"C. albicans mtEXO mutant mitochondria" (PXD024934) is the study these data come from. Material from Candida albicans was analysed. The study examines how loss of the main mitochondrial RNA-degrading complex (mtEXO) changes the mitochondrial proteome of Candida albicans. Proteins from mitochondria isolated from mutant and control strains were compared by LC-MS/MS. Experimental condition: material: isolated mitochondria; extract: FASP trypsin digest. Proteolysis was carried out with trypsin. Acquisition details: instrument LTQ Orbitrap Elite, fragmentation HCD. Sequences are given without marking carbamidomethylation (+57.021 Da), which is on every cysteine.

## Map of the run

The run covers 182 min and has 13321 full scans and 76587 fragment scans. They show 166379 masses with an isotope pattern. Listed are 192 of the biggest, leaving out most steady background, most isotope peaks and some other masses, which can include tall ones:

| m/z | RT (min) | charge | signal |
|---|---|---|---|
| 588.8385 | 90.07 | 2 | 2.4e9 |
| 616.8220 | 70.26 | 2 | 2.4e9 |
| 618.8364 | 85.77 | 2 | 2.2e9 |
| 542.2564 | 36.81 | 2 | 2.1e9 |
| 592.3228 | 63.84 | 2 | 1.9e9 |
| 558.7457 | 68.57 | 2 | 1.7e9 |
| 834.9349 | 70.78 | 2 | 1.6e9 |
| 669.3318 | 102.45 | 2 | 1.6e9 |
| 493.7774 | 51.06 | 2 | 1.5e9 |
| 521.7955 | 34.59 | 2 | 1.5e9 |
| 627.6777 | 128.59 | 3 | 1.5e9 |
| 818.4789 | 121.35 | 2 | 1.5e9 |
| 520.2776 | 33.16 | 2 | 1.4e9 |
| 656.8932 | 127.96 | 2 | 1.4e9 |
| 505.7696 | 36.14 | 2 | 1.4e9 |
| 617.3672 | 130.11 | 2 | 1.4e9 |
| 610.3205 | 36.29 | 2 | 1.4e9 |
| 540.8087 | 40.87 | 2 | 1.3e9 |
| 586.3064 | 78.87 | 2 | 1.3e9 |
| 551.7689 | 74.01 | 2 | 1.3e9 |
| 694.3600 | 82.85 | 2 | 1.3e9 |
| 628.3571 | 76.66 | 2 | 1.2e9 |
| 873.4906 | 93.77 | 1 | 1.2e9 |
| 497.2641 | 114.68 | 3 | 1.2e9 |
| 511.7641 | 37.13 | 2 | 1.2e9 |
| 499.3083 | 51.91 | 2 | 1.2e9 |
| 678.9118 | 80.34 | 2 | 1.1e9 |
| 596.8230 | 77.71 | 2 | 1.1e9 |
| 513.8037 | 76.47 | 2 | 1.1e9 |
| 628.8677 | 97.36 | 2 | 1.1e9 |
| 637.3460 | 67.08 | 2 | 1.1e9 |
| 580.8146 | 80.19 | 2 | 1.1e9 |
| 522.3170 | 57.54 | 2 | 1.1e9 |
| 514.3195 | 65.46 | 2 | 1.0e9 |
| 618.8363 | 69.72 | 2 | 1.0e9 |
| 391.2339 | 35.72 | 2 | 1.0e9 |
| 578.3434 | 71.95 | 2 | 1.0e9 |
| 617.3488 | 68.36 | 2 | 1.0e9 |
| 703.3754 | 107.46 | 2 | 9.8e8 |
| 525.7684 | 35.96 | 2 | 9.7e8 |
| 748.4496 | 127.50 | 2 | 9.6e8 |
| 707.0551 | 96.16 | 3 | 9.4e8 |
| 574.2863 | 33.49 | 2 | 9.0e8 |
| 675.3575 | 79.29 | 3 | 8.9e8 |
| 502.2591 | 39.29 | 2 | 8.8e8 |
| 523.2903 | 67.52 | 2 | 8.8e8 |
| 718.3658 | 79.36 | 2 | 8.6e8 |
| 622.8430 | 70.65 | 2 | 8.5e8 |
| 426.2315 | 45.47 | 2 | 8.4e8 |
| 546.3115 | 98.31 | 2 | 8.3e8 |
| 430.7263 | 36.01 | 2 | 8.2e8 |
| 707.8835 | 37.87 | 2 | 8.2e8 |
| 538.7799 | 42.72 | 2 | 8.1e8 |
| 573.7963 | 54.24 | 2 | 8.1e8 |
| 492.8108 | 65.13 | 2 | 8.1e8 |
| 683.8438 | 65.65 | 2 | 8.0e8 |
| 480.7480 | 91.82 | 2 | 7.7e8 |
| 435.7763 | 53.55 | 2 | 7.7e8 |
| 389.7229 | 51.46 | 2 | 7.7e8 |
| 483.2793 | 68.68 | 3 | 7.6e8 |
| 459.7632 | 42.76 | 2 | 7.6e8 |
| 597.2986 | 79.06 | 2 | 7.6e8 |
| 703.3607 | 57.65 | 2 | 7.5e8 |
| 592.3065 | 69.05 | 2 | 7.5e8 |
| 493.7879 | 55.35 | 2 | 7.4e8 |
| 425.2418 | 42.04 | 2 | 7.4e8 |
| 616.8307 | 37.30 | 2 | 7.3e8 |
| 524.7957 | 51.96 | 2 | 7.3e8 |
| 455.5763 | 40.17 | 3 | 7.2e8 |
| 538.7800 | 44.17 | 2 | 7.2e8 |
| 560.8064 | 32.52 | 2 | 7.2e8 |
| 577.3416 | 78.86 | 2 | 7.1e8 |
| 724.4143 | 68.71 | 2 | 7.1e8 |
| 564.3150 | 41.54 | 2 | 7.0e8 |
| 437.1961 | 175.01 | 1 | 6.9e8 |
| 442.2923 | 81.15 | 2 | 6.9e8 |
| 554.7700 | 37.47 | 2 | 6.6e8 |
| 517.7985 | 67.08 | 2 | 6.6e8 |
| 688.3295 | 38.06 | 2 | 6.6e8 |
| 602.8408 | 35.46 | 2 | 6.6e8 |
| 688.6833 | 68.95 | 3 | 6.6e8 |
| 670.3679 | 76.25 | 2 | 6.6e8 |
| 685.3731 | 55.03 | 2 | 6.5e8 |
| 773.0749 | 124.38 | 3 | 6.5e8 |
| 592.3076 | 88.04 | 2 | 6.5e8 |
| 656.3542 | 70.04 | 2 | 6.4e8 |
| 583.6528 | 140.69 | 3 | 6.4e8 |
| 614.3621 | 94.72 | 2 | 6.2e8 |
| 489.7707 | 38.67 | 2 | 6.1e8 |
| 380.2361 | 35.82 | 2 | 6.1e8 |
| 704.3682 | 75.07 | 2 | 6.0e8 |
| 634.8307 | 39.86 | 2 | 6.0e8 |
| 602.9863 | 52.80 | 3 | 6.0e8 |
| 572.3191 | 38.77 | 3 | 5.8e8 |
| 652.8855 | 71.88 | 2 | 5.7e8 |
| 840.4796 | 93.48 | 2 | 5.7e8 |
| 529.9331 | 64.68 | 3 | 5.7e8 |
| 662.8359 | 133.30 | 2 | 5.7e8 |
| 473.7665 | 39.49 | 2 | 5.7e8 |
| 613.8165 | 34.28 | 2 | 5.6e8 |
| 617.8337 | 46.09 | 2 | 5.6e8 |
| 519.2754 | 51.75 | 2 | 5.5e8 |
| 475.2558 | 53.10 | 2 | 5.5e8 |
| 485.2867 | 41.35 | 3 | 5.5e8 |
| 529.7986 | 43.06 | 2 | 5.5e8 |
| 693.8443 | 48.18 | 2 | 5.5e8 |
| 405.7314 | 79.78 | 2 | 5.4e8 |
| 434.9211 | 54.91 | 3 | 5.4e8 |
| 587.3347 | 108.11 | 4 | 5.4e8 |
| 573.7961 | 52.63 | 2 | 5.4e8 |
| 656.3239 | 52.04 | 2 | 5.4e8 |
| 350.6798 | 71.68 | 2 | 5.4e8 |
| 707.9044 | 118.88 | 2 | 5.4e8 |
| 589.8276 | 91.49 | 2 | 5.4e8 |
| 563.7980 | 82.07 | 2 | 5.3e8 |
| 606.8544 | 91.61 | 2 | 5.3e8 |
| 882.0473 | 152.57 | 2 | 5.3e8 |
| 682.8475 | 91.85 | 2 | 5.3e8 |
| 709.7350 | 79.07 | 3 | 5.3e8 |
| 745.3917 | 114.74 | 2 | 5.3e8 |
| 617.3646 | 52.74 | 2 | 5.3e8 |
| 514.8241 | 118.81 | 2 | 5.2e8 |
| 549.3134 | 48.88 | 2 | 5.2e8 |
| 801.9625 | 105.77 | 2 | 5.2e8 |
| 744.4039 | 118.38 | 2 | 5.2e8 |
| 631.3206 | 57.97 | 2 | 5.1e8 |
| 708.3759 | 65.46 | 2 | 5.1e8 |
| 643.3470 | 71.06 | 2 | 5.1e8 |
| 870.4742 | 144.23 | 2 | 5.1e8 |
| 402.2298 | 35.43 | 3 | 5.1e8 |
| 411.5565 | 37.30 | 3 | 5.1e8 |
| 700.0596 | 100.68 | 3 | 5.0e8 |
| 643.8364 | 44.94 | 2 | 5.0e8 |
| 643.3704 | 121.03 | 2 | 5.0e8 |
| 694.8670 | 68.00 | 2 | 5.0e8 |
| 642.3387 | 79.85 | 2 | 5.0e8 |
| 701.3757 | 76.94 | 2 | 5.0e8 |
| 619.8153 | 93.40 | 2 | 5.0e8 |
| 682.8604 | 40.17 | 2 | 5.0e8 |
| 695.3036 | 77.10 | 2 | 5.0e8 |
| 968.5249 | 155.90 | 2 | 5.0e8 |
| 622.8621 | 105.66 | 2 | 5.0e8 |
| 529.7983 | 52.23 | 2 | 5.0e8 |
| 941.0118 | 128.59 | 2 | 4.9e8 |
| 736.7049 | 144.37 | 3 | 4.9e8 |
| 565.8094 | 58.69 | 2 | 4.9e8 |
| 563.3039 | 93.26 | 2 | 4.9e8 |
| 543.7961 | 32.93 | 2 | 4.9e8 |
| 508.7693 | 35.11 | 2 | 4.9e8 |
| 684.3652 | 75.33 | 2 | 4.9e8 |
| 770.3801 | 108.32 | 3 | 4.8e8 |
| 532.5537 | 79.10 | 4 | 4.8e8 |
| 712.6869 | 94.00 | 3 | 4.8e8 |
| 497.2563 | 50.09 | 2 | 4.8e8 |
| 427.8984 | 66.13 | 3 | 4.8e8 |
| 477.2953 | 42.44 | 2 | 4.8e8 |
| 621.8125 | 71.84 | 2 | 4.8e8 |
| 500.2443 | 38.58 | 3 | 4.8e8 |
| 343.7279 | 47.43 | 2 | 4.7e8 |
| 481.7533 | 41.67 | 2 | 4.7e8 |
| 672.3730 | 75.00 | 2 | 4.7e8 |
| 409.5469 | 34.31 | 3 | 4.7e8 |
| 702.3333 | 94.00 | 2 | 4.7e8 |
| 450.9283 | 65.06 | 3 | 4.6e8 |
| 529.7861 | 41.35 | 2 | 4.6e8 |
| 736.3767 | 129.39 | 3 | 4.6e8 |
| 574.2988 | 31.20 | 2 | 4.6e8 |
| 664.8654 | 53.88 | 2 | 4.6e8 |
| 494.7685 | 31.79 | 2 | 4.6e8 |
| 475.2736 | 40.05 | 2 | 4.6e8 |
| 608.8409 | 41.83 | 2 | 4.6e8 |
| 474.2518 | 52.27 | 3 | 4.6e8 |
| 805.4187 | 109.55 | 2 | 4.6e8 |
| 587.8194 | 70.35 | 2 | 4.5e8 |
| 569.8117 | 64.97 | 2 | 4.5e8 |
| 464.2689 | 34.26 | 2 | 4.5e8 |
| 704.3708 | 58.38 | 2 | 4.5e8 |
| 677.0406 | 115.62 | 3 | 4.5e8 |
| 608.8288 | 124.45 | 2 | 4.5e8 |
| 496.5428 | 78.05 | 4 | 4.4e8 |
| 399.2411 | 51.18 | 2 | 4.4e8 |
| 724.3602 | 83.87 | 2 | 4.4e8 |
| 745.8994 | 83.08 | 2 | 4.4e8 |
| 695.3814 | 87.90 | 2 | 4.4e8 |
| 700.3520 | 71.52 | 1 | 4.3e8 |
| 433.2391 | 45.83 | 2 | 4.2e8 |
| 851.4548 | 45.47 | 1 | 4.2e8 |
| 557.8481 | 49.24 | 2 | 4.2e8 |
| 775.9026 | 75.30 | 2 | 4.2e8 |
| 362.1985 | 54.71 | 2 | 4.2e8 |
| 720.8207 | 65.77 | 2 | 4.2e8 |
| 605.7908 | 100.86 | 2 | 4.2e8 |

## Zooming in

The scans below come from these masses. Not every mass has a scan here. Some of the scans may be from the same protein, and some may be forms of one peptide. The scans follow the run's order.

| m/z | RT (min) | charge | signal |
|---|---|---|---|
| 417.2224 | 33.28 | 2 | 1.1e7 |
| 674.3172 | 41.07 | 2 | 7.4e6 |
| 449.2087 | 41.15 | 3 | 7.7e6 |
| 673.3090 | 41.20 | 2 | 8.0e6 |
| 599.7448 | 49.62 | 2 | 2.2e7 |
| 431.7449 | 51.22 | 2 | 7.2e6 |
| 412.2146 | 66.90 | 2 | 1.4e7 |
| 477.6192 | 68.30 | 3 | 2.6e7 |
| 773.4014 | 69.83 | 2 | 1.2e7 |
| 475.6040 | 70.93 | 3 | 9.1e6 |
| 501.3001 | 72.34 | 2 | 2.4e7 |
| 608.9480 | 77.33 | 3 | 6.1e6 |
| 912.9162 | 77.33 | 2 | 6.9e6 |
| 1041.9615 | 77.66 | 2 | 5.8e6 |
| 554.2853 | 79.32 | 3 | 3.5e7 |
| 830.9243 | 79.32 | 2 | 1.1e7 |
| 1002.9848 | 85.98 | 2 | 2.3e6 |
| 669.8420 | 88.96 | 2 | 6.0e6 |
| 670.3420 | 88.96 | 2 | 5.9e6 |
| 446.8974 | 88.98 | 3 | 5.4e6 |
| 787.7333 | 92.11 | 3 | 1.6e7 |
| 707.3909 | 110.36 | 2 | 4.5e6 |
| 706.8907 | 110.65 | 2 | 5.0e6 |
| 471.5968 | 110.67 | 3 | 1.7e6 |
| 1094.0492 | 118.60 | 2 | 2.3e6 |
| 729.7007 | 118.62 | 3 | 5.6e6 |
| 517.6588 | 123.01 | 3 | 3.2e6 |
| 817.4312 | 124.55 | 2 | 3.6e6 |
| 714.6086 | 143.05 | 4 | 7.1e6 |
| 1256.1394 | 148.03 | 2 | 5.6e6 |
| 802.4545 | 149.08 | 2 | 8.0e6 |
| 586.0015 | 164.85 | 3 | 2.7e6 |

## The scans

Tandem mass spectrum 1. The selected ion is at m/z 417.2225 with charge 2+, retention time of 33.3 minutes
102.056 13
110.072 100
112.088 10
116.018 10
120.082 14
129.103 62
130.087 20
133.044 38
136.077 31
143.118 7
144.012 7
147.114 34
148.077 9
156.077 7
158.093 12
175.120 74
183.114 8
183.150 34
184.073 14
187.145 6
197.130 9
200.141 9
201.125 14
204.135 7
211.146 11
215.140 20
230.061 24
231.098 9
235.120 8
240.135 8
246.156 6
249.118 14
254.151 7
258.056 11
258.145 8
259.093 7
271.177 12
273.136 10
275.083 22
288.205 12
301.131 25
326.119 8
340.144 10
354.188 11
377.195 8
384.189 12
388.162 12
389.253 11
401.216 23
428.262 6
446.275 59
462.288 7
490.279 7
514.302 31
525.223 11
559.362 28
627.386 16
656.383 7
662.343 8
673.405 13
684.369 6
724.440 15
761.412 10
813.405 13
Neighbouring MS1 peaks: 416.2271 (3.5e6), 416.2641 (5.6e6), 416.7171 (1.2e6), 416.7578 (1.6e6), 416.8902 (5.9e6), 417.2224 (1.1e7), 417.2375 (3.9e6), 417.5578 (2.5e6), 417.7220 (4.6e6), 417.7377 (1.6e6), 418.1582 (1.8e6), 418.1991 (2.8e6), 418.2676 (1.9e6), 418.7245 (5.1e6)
Rank 1: CNIGTIR
Confidence: secure, 99%
Other possibilities: n/a
From: Glutathione S-transferase omega-like 2 (ECM4, A0A1D8PS56)
Fragment matches:
175.120	y1
446.275	y4
133.044	a1
559.362	y5
275.083	b2
673.405	y6
271.177	y2-NH3
288.205	y2
158.093	y1-NH3
389.253	y3
258.056	b2-NH3
112.088	immonium R-NH3
656.383	y6-NH3
428.262	y4-H2O

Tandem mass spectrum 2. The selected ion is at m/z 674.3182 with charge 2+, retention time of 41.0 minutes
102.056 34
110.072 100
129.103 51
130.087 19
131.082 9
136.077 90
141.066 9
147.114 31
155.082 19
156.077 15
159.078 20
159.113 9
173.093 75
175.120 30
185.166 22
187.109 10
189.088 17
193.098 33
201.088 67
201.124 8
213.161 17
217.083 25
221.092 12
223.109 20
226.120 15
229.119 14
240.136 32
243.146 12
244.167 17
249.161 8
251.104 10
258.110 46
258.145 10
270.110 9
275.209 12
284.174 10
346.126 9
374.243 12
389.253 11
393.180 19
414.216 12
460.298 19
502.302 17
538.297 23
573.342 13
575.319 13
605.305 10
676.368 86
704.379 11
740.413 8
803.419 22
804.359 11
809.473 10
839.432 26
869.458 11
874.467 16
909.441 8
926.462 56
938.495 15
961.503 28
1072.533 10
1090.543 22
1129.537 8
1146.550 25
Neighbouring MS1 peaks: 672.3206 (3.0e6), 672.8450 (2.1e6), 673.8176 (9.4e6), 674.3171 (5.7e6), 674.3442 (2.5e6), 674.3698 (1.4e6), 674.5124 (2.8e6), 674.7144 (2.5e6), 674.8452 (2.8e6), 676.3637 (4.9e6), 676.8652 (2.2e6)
Rank 1: SEEMEESVIHR with an M+2 precursor
Confidence: uncertain, 40%
Other possibilities: n/a
From: Cullin (CDC53, Q5AJB7), if the peptide is right
Fragment matches:
110.072	immonium H
102.056	immonium E
175.120	y1
217.083	b2
189.088	a2
869.458	y7
346.126	b3
1129.537	y9
740.413	y6

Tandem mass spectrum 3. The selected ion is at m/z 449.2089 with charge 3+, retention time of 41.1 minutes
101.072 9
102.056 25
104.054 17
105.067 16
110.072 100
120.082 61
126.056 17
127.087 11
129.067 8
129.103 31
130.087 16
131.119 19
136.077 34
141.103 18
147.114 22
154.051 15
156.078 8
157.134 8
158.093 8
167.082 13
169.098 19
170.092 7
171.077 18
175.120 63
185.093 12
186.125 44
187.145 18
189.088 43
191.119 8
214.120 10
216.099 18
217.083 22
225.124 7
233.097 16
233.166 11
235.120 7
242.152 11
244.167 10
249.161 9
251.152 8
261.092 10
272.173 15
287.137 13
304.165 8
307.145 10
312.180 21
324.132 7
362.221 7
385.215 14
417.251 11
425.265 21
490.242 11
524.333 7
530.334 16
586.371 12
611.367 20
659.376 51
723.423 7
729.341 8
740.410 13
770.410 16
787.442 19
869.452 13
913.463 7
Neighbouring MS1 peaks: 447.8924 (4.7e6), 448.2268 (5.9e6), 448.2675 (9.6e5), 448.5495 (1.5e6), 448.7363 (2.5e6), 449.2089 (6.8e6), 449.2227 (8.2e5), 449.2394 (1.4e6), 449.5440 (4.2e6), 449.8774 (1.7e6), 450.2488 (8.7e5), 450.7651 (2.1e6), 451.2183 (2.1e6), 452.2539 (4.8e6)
Rank 1: SEEMEESVIHR
Confidence: secure, 99%
Other possibilities: n/a
From: Cullin (CDC53, Q5AJB7)
Fragment matches:
110.072	immonium H
175.120	y1
189.088	a2
102.056	immonium E
217.083	b2
312.180	y2
425.265	y3
611.367	y5
104.054	immonium M
869.452	y7
740.410	y6
158.093	y1-NH3
524.333	y4

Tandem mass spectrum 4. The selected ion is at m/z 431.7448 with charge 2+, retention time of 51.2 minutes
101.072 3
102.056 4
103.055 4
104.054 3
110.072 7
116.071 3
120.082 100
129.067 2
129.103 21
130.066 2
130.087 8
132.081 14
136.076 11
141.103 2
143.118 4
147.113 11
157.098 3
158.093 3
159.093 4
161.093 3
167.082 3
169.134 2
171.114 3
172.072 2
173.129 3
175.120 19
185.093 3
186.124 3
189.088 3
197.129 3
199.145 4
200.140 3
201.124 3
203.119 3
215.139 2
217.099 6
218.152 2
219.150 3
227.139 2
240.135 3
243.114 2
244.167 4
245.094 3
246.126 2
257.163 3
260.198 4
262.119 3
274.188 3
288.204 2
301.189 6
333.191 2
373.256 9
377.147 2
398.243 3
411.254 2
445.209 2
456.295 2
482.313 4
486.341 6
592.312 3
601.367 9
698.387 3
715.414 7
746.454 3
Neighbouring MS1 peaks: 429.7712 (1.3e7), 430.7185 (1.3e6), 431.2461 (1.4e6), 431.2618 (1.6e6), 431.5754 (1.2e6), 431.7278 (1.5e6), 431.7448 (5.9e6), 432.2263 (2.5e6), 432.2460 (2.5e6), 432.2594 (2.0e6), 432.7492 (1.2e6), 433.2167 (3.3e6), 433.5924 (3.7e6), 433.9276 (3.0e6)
Rank 1: FNDIVVR
Confidence: secure, 99%
Other possibilities: n/a
From: Cullin (CDC53, Q5AJB7)
Fragment matches:
120.082	immonium F
175.120	y1
601.367	y5
373.256	y3
715.414	y6
301.189	y5++
486.341	y4
199.145	internal VV
274.188	y2
158.093	y1-NH3
245.094	b2-NH3
257.163	y2-NH3
698.387	y6-NH3
262.119	b2
377.147	b3

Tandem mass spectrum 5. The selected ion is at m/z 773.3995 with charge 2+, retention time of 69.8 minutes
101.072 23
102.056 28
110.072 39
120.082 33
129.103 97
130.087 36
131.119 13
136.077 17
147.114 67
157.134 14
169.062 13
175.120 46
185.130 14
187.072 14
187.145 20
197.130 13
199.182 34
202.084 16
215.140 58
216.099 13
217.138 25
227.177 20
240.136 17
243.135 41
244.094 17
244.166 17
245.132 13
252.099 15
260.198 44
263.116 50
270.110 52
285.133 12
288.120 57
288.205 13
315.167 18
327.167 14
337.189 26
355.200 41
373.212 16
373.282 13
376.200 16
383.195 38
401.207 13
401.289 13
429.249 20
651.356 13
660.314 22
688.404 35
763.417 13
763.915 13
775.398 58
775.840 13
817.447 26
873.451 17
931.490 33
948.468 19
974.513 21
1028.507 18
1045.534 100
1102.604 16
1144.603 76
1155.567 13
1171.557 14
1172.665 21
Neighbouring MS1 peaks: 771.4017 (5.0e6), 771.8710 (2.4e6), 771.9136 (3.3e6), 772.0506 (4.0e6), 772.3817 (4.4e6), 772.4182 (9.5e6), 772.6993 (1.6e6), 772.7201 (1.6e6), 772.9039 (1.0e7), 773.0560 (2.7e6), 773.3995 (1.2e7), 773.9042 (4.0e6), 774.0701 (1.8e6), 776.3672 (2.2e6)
Rank 1: EGTIVNNESAEIIR with an M+1 precursor
Confidence: probable, 90%
Other possibilities: n/a
From: Glutathione S-transferase omega-like 2 (ECM4, A0A1D8PS56)
Fragment matches:
1045.534	y9
1144.603	y10
288.120	b3
270.110	b3-H2O
175.120	y1
383.195	b4-H2O
688.404	y6
931.490	y8
102.056	a1
817.447	y7
1028.507	y9-NH3
373.212	a4
187.072	b2
401.207	b4
401.289	y3
288.205	y2
169.062	b2-H2O

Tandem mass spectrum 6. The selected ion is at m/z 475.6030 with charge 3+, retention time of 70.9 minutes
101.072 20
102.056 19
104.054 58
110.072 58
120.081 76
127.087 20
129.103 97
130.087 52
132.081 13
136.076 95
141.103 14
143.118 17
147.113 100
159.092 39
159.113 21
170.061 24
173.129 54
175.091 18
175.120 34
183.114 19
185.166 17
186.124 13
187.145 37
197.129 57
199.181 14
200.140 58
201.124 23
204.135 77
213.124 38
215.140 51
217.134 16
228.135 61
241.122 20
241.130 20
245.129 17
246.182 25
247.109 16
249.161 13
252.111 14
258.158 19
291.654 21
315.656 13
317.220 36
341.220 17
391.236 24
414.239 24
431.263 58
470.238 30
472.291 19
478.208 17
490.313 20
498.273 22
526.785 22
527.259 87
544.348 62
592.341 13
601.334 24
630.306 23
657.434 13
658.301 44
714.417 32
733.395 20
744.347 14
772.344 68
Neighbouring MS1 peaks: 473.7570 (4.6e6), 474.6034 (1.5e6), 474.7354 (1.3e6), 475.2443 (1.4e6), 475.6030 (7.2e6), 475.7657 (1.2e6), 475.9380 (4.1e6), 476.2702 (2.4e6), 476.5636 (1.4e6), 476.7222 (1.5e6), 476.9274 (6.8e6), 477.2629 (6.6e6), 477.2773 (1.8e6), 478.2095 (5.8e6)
Rank 1: ELLQNHVTPFVK
Confidence: probable, 90%
Other possibilities: n/a
From: Cullin (CDC53, Q5AJB7)
Fragment matches:
147.113	y1
129.103	y1-H2O
120.081	immonium F
110.072	immonium H
197.129	y3++
130.087	y1-NH3
215.140	a2
246.182	y2
414.239	y7++
526.785	y9-NH3++
101.072	immonium Q
472.291	y4-H2O
102.056	a1

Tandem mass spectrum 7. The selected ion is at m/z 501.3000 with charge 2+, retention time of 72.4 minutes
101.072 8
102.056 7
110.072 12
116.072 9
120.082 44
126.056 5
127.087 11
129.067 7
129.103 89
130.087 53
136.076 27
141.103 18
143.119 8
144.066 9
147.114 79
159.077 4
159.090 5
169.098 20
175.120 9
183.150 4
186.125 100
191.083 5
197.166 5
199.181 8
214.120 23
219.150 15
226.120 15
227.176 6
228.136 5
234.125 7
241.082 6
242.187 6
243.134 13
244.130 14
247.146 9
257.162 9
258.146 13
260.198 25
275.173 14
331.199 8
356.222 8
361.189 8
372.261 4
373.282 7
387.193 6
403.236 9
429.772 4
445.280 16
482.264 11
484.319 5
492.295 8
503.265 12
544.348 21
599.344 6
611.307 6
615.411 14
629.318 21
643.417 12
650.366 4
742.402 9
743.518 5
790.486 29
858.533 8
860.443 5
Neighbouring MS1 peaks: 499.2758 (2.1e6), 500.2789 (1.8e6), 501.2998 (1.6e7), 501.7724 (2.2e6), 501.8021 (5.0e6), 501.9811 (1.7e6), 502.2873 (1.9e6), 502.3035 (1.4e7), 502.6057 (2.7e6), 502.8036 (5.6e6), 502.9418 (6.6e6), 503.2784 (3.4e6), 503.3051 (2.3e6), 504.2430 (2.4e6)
Rank 1: [+42.0106]-TDKIEILK
Confidence: secure, 99%
Other possibilities: n/a
From: Glutathione S-transferase omega-like 2 (ECM4, A0A1D8PS56)
Fragment matches:
129.103	y1-H2O
147.114	y1
130.087	y1-NH3
260.198	y2
629.318	b5
615.411	y5
482.264	b4-H2O
144.066	b1
742.402	b6
116.072	a1
356.222	internal IEI
492.295	precursor-H2O++
858.533	y7
373.282	y3
102.056	immonium E
611.307	b5-H2O
241.082	b2-H2O
387.193	b3
242.187	y2-H2O
484.319	y4-H2O
429.772	y7++
372.261	y6++

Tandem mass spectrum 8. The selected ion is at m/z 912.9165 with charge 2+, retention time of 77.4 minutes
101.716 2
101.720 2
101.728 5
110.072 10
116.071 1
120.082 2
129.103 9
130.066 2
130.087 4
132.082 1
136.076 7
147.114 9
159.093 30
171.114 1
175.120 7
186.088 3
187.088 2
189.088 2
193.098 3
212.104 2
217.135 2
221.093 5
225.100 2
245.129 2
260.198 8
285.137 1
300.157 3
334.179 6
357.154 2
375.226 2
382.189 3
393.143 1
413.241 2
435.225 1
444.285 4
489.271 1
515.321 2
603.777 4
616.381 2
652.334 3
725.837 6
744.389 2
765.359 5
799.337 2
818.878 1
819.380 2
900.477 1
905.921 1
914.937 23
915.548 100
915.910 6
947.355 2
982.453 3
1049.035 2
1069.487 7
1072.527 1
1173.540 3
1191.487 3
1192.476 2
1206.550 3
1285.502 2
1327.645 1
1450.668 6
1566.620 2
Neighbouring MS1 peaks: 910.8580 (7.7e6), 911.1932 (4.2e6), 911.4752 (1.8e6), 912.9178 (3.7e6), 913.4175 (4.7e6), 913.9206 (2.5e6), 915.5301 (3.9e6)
Rank 1: STWPFHSSQDYNDLK
Confidence: secure, 99%
Other possibilities: n/a
From: Cullin (CDC53, Q5AJB7)
Fragment matches:
159.093	immonium W
110.072	immonium H
147.114	y1
129.103	y1-H2O
260.198	y2
136.076	immonium Y
1069.487	y9
1450.668	y12
725.837	y12++
603.777	y10++
130.087	y1-NH3
652.334	y5
1206.550	y10
382.189	internal PFH
982.453	y8
357.154	b3-H2O
375.226	y3
120.082	immonium F
819.380	y13++ iso1
189.088	b2
489.271	y4
818.878	y13++
393.143	internal DYN

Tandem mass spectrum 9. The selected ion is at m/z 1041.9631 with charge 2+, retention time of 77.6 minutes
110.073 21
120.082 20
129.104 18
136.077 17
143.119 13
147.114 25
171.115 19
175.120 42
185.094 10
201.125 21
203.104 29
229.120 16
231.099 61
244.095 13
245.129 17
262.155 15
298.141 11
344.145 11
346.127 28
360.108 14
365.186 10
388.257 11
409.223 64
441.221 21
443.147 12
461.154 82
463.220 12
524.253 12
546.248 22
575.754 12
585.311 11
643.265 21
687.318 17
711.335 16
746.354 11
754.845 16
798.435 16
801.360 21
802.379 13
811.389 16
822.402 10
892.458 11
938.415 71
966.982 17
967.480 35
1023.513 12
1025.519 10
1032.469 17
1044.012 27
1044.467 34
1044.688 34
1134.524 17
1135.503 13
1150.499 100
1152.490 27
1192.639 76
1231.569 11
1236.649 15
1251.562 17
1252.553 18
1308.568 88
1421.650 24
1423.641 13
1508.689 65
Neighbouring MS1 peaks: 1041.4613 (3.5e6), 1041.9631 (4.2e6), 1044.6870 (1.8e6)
Rank 1: TEDDISLGTPDHNYDFSR with an M+1 precursor
Confidence: secure, 99%
Other possibilities: n/a
From: Glutathione S-transferase omega-like 2 (ECM4, A0A1D8PS56)
Fragment matches:
1150.499	y9
1308.568	y11
461.154	b4
938.415	y7
1508.689	y13
409.223	y3
231.099	b2
175.120	y1
203.104	a2
346.127	b3
1421.650	y12
110.073	immonium H
643.265	b6-H2O
201.125	internal IS
801.360	y6
120.082	immonium F
171.115	internal LG
1251.562	y10
687.318	y5
1032.469	precursor-H2O++
136.077	immonium Y
245.129	y2-NH3
711.335	y12++
229.120	internal DI
811.389	y14++
754.845	y13++
262.155	y2
360.108	internal EDD
143.119	internal LG-CO
802.379	y14-H2O++
524.253	y4
575.754	y9++
443.147	b4-H2O
344.145	internal DDI

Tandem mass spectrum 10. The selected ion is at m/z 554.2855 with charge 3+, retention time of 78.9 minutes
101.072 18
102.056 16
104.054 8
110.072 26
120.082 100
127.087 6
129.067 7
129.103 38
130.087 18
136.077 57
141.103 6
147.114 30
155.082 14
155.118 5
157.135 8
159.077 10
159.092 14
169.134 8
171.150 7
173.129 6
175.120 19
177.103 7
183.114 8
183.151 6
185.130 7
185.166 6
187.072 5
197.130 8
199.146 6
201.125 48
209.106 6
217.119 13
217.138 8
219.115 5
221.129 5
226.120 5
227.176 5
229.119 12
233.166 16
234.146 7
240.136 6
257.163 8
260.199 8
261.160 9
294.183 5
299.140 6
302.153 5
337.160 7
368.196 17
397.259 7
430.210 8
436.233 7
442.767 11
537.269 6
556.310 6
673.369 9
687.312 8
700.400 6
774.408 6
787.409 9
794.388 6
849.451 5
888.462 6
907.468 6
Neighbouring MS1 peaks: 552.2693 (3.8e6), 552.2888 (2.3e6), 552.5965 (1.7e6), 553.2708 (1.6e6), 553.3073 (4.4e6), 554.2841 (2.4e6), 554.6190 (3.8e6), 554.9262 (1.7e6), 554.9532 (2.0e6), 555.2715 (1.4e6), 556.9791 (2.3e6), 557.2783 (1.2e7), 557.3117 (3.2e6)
Rank 1: IPGFQETTNFEHIK
Confidence: probable, 90%
Other possibilities: n/a
From: Glutathione S-transferase omega-like 2 (ECM4, A0A1D8PS56)
Fragment matches:
120.082	immonium F
129.103	y1-H2O
147.114	y1
110.072	immonium H
130.087	y1-NH3
101.072	immonium Q
102.056	immonium E
673.369	y5
787.409	y6
430.210	internal PGFQ
260.199	y2
397.259	y3
183.151	a2
888.462	y7
302.153	internal PGF

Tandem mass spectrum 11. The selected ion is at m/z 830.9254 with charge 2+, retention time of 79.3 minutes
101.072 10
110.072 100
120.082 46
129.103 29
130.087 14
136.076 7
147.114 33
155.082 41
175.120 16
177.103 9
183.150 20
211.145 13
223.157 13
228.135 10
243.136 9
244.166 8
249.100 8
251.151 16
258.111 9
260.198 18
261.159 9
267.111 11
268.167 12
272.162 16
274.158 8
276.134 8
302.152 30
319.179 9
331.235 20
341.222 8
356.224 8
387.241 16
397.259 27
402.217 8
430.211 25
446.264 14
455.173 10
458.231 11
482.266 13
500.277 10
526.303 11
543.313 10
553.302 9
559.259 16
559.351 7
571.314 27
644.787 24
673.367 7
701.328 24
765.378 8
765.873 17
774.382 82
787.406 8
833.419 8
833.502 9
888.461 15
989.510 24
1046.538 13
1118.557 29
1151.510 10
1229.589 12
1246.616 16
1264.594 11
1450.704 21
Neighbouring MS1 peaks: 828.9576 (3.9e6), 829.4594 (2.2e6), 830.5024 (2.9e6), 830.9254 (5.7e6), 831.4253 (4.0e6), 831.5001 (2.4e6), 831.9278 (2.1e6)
The same neutral mass as scan 10, in a different charge state and at about the same time. Shared peaks include that scan's y1, y2, y3, y5 and y7.
Rank 1: IPGFQETTNFEHIK
Confidence: secure, 99%
Other possibilities: n/a
From: Glutathione S-transferase omega-like 2 (ECM4, A0A1D8PS56)
Fragment matches:
110.072	immonium H
774.382	y13++
120.082	immonium F
155.082	internal PG
147.114	y1
302.152	internal PGF
129.103	y1-H2O
1118.557	y9
397.259	y3
430.211	internal PGFQ
989.510	y8
701.328	b12++
1450.704	y12
183.150	a2
260.198	y2
765.873	y13-NH3++
1246.616	y10
251.151	internal HI
888.461	y7
130.087	y1-NH3
211.145	b2
223.157	internal HI-CO
268.167	b3
1229.589	y10-NH3
526.303	y4
1264.594	b11
267.111	internal EH
101.072	immonium Q
258.111	internal QE
765.378	y13-H2O++
249.100	internal EH-H2O
276.134	internal FQ
673.367	y5

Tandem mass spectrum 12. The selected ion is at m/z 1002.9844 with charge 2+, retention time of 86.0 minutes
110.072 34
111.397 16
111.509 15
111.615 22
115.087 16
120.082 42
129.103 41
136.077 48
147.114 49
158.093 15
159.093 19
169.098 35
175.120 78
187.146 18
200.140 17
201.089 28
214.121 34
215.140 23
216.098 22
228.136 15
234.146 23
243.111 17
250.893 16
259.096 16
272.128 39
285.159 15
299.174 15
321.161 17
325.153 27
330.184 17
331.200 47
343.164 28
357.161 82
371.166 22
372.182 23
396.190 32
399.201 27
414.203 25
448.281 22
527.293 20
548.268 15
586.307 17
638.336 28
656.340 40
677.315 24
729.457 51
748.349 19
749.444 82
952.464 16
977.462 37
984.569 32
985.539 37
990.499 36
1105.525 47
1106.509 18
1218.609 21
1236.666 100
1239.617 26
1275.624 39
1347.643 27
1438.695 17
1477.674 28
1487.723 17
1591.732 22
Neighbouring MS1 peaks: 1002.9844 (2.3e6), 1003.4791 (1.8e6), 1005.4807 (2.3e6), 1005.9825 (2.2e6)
Rank 1: EAAAALEEIQTQAENSEAK with an M+2 precursor
Confidence: secure, 98%
Other possibilities: n/a
From: Cullin (CDC53, Q5AJB7)
Fragment matches:
147.114	y1
1105.525	y10
129.103	y1-H2O
656.340	b7
272.128	b3
977.462	y9
214.121	internal AAA
396.190	b5-H2O
201.089	b2
343.164	b4
325.153	b4-H2O
1347.643	y12
414.203	b5
677.315	y6
372.182	internal LEE
1218.609	y11
527.293	b6
748.349	y7
1438.695	b14-NH3
200.140	y2-H2O
548.268	y5
285.159	internal AAAA

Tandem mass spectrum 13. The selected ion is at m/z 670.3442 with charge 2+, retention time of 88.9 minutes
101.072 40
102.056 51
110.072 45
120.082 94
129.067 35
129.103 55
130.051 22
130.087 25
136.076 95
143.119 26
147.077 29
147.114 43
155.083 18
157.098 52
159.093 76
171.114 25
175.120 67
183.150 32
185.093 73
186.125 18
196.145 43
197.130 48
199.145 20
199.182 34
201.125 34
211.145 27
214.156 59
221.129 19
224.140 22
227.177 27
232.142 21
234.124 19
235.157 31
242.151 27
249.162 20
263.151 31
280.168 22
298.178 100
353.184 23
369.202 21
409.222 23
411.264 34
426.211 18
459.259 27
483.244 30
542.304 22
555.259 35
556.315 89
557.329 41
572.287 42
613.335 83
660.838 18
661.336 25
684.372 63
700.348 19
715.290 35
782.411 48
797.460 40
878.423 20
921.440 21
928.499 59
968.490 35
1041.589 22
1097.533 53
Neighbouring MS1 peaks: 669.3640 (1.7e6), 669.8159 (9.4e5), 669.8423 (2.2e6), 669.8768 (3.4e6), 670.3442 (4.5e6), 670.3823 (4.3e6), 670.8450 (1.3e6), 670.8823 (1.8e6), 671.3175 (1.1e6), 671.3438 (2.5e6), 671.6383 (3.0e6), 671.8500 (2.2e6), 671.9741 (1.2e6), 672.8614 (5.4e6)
Rank 1: QIEWLWNHGR with an M+1 precursor
Confidence: secure, 99%
Other possibilities: n/a
From: Cullin (CDC53, Q5AJB7)
Fragment matches:
159.093	immonium W
175.120	y1
214.156	a2
1097.533	y8
102.056	immonium E
782.411	y6
110.072	immonium H
101.072	a1
968.490	y7
483.244	y4
242.151	b2
661.336	precursor-H2O++ iso1
353.184	b3-H2O
224.140	b2-H2O
542.304	internal IEWL
232.142	y2
369.202	y3
660.838	precursor-H2O++

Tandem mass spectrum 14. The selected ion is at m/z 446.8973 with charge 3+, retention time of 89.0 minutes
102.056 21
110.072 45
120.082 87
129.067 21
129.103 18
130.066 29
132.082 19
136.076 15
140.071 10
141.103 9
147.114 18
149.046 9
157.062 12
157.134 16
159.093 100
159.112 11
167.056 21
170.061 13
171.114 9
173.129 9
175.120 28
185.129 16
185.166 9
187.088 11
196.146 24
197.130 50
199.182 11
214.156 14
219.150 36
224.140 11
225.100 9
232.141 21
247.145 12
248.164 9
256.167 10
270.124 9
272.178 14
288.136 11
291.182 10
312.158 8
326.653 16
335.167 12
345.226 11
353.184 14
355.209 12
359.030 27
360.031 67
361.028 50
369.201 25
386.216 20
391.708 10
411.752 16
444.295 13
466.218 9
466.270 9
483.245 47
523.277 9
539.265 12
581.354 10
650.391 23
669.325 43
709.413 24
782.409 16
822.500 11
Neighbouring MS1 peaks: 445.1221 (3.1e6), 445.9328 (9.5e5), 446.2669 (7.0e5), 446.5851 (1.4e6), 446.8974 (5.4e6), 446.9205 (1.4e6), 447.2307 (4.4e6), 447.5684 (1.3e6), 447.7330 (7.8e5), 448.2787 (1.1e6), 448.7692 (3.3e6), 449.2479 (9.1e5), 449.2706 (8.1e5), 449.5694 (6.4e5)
Rank 1: QIEWLWNHGR
Confidence: secure, 99%
Other possibilities: n/a
From: Cullin (CDC53, Q5AJB7)
Fragment matches:
159.093	immonium W
483.245	y4
110.072	immonium H
669.325	y5
175.120	y1
369.201	y3
102.056	immonium E
232.141	y2
782.409	y6
326.653	y5-NH3++
214.156	a2
353.184	b3-H2O
539.265	b4-H2O
335.167	y5++
224.140	b2-H2O
391.708	y6++
466.218	y4-NH3

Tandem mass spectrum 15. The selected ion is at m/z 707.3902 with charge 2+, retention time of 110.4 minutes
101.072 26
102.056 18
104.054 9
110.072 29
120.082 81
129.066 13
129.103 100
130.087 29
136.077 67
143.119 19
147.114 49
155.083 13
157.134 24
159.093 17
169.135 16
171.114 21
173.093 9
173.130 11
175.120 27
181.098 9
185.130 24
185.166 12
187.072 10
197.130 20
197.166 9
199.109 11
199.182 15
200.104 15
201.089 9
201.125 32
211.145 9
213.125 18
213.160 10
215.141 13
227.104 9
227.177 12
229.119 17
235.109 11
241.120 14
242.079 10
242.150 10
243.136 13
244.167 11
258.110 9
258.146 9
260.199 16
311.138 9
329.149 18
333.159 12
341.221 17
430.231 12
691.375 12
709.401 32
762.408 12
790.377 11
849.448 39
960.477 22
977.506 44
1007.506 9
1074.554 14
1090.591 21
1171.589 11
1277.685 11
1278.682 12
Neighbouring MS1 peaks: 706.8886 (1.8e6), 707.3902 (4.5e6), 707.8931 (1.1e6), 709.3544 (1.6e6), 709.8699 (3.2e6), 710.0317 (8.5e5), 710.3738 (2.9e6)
Rank 1: KLEEYLTEFIK with an M+1 precursor
Confidence: uncertain, 50%
Other possibilities: n/a
From: Cullin (CDC53, Q5AJB7), if the peptide is right
Fragment matches:
129.103	y1-H2O
120.082	immonium F
136.077	immonium Y
147.114	y1
130.087	y1-NH3
102.056	immonium E
260.199	y2
430.231	b7-H2O++
1171.589	y9

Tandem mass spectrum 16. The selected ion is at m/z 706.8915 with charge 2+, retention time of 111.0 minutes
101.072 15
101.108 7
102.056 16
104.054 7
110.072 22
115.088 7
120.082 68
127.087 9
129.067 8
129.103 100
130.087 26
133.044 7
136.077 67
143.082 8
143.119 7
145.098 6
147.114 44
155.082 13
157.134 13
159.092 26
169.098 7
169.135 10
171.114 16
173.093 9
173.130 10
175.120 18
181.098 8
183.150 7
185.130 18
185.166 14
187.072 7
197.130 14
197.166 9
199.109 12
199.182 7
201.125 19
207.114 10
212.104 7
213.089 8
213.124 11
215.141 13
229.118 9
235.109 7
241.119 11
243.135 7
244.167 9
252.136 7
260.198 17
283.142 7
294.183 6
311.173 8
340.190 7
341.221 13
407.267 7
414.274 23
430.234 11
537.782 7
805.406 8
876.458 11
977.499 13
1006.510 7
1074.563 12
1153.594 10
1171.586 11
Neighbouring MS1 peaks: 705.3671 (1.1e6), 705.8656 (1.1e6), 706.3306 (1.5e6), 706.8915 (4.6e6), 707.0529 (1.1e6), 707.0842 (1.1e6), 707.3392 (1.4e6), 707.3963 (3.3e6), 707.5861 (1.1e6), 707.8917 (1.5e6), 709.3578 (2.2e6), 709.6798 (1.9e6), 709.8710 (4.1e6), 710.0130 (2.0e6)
Rank 1: KLEEYLTEFIK
Confidence: probable, 90%
Other possibilities: n/a
From: Cullin (CDC53, Q5AJB7)
Fragment matches:
129.103	y1-H2O
120.082	immonium F
136.077	immonium Y
147.114	y1
130.087	y1-NH3
260.198	y2
102.056	immonium E
430.234	b7-H2O++
1171.586	y9
1153.594	b9
407.267	y3
101.108	a1
1006.510	b8

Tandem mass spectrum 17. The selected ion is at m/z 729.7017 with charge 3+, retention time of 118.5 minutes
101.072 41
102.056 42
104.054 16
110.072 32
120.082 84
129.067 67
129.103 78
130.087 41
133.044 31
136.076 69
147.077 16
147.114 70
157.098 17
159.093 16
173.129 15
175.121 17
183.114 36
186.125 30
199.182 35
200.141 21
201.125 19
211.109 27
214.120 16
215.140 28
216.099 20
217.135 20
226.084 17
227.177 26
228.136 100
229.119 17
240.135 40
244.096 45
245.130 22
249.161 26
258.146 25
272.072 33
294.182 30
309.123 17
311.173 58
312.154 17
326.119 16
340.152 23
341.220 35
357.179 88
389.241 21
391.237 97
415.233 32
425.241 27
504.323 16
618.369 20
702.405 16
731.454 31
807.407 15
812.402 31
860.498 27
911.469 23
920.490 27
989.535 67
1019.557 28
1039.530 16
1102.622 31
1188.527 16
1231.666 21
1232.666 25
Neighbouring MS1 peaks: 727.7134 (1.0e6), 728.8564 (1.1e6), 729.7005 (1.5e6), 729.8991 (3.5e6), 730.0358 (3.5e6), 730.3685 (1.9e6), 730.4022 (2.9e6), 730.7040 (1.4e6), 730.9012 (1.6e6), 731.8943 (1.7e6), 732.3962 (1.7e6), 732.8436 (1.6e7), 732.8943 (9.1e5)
Rank 1: ECQNVFDHLDKVEAILEK
Confidence: uncertain, 60%
Other possibilities: n/a
From: Glutathione S-transferase omega-like 2 (ECM4, A0A1D8PS56), if the peptide is right
Fragment matches:
120.082	immonium F
129.103	y1-H2O
147.114	y1
102.056	a1
101.072	immonium Q
130.087	y1-NH3
272.072	b2-H2O
110.072	immonium H
133.044	immonium C(cam)
258.146	y2-H2O
389.241	y3
702.405	y6

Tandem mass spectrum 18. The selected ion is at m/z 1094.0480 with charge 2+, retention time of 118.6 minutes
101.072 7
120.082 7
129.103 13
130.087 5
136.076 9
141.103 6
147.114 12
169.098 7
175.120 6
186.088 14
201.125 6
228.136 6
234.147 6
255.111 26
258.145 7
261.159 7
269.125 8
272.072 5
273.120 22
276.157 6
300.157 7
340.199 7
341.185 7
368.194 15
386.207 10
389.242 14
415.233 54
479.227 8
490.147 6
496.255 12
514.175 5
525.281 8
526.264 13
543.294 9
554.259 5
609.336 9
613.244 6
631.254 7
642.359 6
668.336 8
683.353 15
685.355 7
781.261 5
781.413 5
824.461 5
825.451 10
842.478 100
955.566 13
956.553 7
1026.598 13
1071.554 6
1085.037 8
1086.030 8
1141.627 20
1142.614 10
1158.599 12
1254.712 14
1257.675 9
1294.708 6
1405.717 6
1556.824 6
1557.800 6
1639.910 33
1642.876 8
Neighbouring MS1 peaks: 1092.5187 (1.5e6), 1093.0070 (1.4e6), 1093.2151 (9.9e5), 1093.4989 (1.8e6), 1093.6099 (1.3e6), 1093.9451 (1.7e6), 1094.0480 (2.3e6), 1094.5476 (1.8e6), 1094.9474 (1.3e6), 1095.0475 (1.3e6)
Rank 1: ECQNVFDHLDKVEAILEK
Confidence: uncertain, 60%
Other possibilities: n/a
From: Glutathione S-transferase omega-like 2 (ECM4, A0A1D8PS56), if the peptide is right
Fragment matches:
389.242	y3
129.103	y1-H2O
1026.598	y9-H2O
147.114	y1
1085.037	precursor-H2O++
101.072	immonium Q
258.145	y2-H2O
120.082	immonium F
631.254	b5
613.244	b5-H2O
276.157	y2
130.087	y1-NH3
514.175	b4-H2O
272.072	b2-H2O

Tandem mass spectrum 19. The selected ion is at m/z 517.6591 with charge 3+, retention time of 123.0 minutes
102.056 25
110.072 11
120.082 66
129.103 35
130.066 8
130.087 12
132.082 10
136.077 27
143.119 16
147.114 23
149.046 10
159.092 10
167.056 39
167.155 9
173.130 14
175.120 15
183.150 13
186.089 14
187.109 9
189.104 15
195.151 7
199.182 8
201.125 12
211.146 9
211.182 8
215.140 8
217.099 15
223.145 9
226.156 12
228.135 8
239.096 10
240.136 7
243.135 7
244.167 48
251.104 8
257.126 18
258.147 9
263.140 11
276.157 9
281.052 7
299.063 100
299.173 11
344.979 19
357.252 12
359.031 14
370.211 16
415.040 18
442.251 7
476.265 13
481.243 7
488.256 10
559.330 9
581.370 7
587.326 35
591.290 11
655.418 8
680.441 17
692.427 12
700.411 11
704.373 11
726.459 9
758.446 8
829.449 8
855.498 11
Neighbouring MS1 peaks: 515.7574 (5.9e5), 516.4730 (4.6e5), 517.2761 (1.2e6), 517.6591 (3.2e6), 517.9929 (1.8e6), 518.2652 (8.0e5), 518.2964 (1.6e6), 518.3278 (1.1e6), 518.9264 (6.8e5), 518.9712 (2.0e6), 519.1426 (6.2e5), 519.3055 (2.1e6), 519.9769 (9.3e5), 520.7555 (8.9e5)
Rank 1: KPLLEVLNAALIEK
Confidence: probable, 90%
Other possibilities: n/a
From: Cullin (CDC53, Q5AJB7)
Fragment matches:
129.103	y1-H2O
102.056	immonium E
147.114	y1
680.441	b6
130.087	y1-NH3
226.156	b2
276.157	y2
258.147	y2-H2O
758.446	y7
581.370	b5

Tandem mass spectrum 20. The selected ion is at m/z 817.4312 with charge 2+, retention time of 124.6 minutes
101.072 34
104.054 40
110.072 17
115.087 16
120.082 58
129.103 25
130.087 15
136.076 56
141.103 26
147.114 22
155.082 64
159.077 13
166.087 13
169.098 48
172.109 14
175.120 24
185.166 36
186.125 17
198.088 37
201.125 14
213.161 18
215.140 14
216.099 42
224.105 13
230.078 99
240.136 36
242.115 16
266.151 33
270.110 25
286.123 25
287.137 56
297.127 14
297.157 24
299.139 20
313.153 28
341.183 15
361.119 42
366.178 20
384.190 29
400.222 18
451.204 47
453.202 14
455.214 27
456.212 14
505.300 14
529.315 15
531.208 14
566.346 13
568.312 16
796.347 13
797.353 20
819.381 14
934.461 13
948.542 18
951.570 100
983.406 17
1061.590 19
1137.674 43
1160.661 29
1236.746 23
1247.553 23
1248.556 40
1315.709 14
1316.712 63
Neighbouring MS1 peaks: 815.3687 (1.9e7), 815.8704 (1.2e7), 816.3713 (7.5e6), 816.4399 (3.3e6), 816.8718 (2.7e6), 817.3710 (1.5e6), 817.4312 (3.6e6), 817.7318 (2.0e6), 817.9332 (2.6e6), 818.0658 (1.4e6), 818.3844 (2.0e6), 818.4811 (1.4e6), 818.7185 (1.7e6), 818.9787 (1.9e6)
Rank 1: DNMIVDTNLISSAIK
Confidence: probable, 90%
Other possibilities: n/a
From: Cullin (CDC53, Q5AJB7)
Fragment matches:
230.078	b2
361.119	b3
104.054	immonium M
1160.661	y11
129.103	y1-H2O
147.114	y1
1061.590	y10
130.087	y1-NH3
505.300	y5

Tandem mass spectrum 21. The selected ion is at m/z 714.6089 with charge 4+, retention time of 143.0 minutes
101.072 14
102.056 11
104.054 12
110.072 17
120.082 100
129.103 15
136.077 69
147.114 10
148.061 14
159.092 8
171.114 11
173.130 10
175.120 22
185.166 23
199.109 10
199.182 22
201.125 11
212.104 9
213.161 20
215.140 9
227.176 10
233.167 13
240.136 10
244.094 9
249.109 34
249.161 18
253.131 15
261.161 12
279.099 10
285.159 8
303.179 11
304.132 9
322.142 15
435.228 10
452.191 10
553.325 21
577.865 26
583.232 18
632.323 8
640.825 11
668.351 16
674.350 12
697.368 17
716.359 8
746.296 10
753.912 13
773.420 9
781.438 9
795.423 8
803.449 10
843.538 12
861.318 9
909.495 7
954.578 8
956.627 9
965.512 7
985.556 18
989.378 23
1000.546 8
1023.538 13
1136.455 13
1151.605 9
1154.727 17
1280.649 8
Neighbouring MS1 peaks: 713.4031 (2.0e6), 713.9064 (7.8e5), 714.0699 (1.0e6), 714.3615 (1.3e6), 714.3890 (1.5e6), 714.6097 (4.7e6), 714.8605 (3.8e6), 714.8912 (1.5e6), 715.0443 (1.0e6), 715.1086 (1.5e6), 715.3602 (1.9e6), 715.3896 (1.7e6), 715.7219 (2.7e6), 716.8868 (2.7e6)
Rank 1: HANEMYDQFLVLLEQNQIDHIQR with an M+1 precursor
Confidence: secure, 99%
Other possibilities: n/a
From: Cullin (CDC53, Q5AJB7)
Fragment matches:
120.082	immonium F
136.077	immonium Y
989.378	b8
185.166	internal LV-CO
199.182	internal LL-CO
175.120	y1
553.325	y4
213.161	internal LV
583.232	b5
110.072	immonium H
697.368	y11++
668.351	y5
101.072	immonium Q
233.167	internal FL-CO
1136.455	b9
1023.538	y8
753.912	y12++
261.161	internal FL
104.054	immonium M
640.825	y10++
303.179	y2
102.056	immonium E
746.296	b6
279.099	internal YD
452.191	b4
227.176	internal LL
803.449	y13++
861.318	b7
244.094	internal NE
781.438	y6
1151.605	y9
1280.649	y10
909.495	y7

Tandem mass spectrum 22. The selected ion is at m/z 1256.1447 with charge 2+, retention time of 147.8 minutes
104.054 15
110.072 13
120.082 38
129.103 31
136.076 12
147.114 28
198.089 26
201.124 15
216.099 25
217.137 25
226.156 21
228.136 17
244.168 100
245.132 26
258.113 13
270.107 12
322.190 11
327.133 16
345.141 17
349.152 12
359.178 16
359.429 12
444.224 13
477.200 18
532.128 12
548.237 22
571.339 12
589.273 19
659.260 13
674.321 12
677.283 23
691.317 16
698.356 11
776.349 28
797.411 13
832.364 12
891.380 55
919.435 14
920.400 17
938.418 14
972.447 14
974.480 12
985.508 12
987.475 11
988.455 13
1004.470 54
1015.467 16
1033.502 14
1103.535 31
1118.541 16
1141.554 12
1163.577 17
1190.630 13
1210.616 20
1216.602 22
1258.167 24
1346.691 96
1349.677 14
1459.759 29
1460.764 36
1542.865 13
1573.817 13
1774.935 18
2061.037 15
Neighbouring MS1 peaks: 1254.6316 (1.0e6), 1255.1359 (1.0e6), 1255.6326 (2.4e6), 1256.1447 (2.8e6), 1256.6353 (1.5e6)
Rank 1: MLNTEFNSILPSEYAEVDLVPK with an M+2 precursor
Confidence: probable, 90%
Other possibilities: n/a
From: Glutathione S-transferase omega-like 2 (ECM4, A0A1D8PS56)
Fragment matches:
244.168	y2
1346.691	y12
120.082	immonium F
1460.764	y13 iso1
129.103	y1-H2O
1459.759	y13
147.114	y1
245.132	b2
217.137	a2
677.283	internal PSEYAE
548.237	internal PSEYA
226.156	y2-H2O
589.273	b5
477.200	internal PSEY
1163.577	b10
920.400	b8-NH3
345.141	internal NTE
359.178	b3
327.133	internal NTE-H2O
104.054	immonium M
136.076	immonium Y
349.152	internal FNS
832.364	b7-H2O
571.339	y5

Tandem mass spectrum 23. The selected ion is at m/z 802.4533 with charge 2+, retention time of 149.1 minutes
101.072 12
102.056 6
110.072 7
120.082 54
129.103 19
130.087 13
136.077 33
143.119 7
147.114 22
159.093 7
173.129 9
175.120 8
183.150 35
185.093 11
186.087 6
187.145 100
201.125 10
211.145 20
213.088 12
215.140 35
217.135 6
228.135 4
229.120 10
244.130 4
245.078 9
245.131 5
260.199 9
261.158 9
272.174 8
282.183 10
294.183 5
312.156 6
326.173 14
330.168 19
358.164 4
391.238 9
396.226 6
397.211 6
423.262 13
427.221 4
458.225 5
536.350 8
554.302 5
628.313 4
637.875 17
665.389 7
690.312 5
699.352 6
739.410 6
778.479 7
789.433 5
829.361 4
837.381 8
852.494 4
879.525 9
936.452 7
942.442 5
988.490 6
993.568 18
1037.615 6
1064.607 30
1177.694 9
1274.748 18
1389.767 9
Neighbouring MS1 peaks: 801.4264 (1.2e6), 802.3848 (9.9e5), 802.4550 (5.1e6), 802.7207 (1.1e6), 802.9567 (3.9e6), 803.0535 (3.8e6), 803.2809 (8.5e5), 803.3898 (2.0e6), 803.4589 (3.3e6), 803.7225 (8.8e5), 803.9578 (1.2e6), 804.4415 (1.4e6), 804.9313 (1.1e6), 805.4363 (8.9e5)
Rank 1: TLDPLANTLELYIK
Confidence: secure, 99%
Other possibilities: n/a
From: Cullin (CDC53, Q5AJB7)
Fragment matches:
187.145	a2
183.150	internal PL-CO
215.140	b2
136.077	immonium Y
1064.607	y9
147.114	y1
211.145	internal PL
129.103	y1-H2O
330.168	b3
1274.748	y11
993.568	y8
637.875	y11++
326.173	internal LDP
423.262	y3
130.087	y1-NH3
213.088	internal DP
185.093	internal DP-CO
201.125	internal LD-CO
229.120	internal LD
282.183	internal PLA
879.525	y7
260.199	y2
1389.767	y12
1177.694	y10
536.350	y4
778.479	y6
665.389	y5
396.226	internal PLAN
102.056	immonium E
397.211	internal DPLA
186.087	internal AN
312.156	b3-H2O
458.225	internal NTLE
427.221	b4
Further peaks fit a co-eluting peptide: KDDSPFFVLNSDVICDYPFK, 3+, precursor 802.72. Ions: b2 244.130, y2 294.183, y3 391.238, y4 554.302, b6 690.312, y6 829.361, b7 837.381, b8 936.452, y7 942.442

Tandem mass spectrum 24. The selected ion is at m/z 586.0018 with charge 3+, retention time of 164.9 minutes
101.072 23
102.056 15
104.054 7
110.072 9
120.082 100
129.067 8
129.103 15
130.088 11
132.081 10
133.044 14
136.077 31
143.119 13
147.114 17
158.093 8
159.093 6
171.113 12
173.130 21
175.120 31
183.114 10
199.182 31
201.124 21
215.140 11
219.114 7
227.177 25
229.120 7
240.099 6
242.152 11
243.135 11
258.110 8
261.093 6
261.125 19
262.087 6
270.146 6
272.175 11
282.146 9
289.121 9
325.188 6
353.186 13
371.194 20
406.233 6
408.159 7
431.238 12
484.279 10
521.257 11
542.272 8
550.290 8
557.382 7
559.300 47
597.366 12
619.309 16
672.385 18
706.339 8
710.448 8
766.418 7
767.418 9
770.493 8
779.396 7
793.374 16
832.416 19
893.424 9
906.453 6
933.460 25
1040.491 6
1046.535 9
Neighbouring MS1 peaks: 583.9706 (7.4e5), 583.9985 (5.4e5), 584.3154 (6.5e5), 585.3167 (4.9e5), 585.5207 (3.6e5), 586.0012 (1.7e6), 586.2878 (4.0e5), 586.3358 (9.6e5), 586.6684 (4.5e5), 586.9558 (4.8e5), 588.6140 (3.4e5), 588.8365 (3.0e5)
Rank 1: LLIEQILTCIQQQR
Confidence: secure, 99%
Other possibilities: n/a
From: Cullin (CDC53, Q5AJB7)
Fragment matches:
559.300	y4
199.182	a2
175.120	y1
227.177	b2
933.460	y7
101.072	immonium Q
371.194	internal IEQ
832.416	y6
672.385	y5
102.056	immonium E
133.044	immonium C(cam)
353.186	internal IEQ-H2O
597.366	b5
431.238	y3
484.279	internal LIEQ
710.448	b6
158.093	y1-NH3
542.272	y4-NH3

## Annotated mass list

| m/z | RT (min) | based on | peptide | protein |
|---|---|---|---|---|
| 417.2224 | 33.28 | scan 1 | CNIGTIR | ECM4 |
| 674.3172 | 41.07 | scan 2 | SEEMEESVIHR with an M+2 precursor (only a guess) | CDC53, if the peptide is right |
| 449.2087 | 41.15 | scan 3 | SEEMEESVIHR | CDC53 |
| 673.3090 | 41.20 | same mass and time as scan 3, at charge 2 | SEEMEESVIHR | CDC53 |
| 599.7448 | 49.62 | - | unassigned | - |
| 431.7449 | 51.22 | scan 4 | FNDIVVR | CDC53 |
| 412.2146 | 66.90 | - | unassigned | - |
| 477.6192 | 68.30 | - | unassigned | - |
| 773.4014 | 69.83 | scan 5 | EGTIVNNESAEIIR with an M+1 precursor | ECM4 |
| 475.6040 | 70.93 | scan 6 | ELLQNHVTPFVK | CDC53 |
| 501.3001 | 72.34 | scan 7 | [+42.0106]-TDKIEILK | ECM4 |
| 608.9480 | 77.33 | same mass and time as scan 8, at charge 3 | STWPFHSSQDYNDLK | CDC53 |
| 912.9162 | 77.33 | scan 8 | STWPFHSSQDYNDLK | CDC53 |
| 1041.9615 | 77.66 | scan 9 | TEDDISLGTPDHNYDFSR with an M+1 precursor | ECM4 |
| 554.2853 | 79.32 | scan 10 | IPGFQETTNFEHIK | ECM4 |
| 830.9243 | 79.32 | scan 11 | IPGFQETTNFEHIK | ECM4 |
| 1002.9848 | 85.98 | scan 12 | EAAAALEEIQTQAENSEAK with an M+2 precursor | CDC53 |
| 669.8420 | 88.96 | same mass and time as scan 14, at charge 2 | QIEWLWNHGR | CDC53 |
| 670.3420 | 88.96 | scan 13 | QIEWLWNHGR with an M+1 precursor | CDC53 |
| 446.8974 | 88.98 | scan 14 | QIEWLWNHGR | CDC53 |
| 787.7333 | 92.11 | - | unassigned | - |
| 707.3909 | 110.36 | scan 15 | KLEEYLTEFIK with an M+1 precursor (only a guess) | CDC53, if the peptide is right |
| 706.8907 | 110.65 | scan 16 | KLEEYLTEFIK | CDC53 |
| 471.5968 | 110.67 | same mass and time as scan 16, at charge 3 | KLEEYLTEFIK | CDC53 |
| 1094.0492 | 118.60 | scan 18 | ECQNVFDHLDKVEAILEK (uncertain) | ECM4, if the peptide is right |
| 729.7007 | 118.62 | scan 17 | ECQNVFDHLDKVEAILEK (uncertain) | ECM4, if the peptide is right |
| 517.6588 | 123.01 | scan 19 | KPLLEVLNAALIEK | CDC53 |
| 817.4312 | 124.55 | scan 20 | DNMIVDTNLISSAIK | CDC53 |
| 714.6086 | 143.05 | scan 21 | HANEMYDQFLVLLEQNQIDHIQR with an M+1 precursor | CDC53 |
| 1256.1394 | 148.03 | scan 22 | MLNTEFNSILPSEYAEVDLVPK with an M+2 precursor | ECM4 |
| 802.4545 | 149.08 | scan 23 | TLDPLANTLELYIK | CDC53 |
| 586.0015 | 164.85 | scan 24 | LLIEQILTCIQQQR | CDC53 |

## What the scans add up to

- Scans 1, 5, 7, 9, 10, 11 and 22: 6 peptides of Glutathione S-transferase omega-like 2 (ECM4, A0A1D8PS56). These scans cover residues 2-9, 97-114, 140-175, 268-274 and 291-304 of its 334 residues. Scans 17 and 18 may belong here too.
- Scans 3, 4, 6, 8, 12, 13, 14, 16, 19, 20, 21, 23 and 24: 12 peptides of Cullin (CDC53, Q5AJB7). These scans cover residues 82-92, 165-193, 270-306, 317-330, 332-350, 370-376, 470-480, 528-542, 566-575 and 626-637 of its 752 residues. Scans 2 and 15 may belong here too.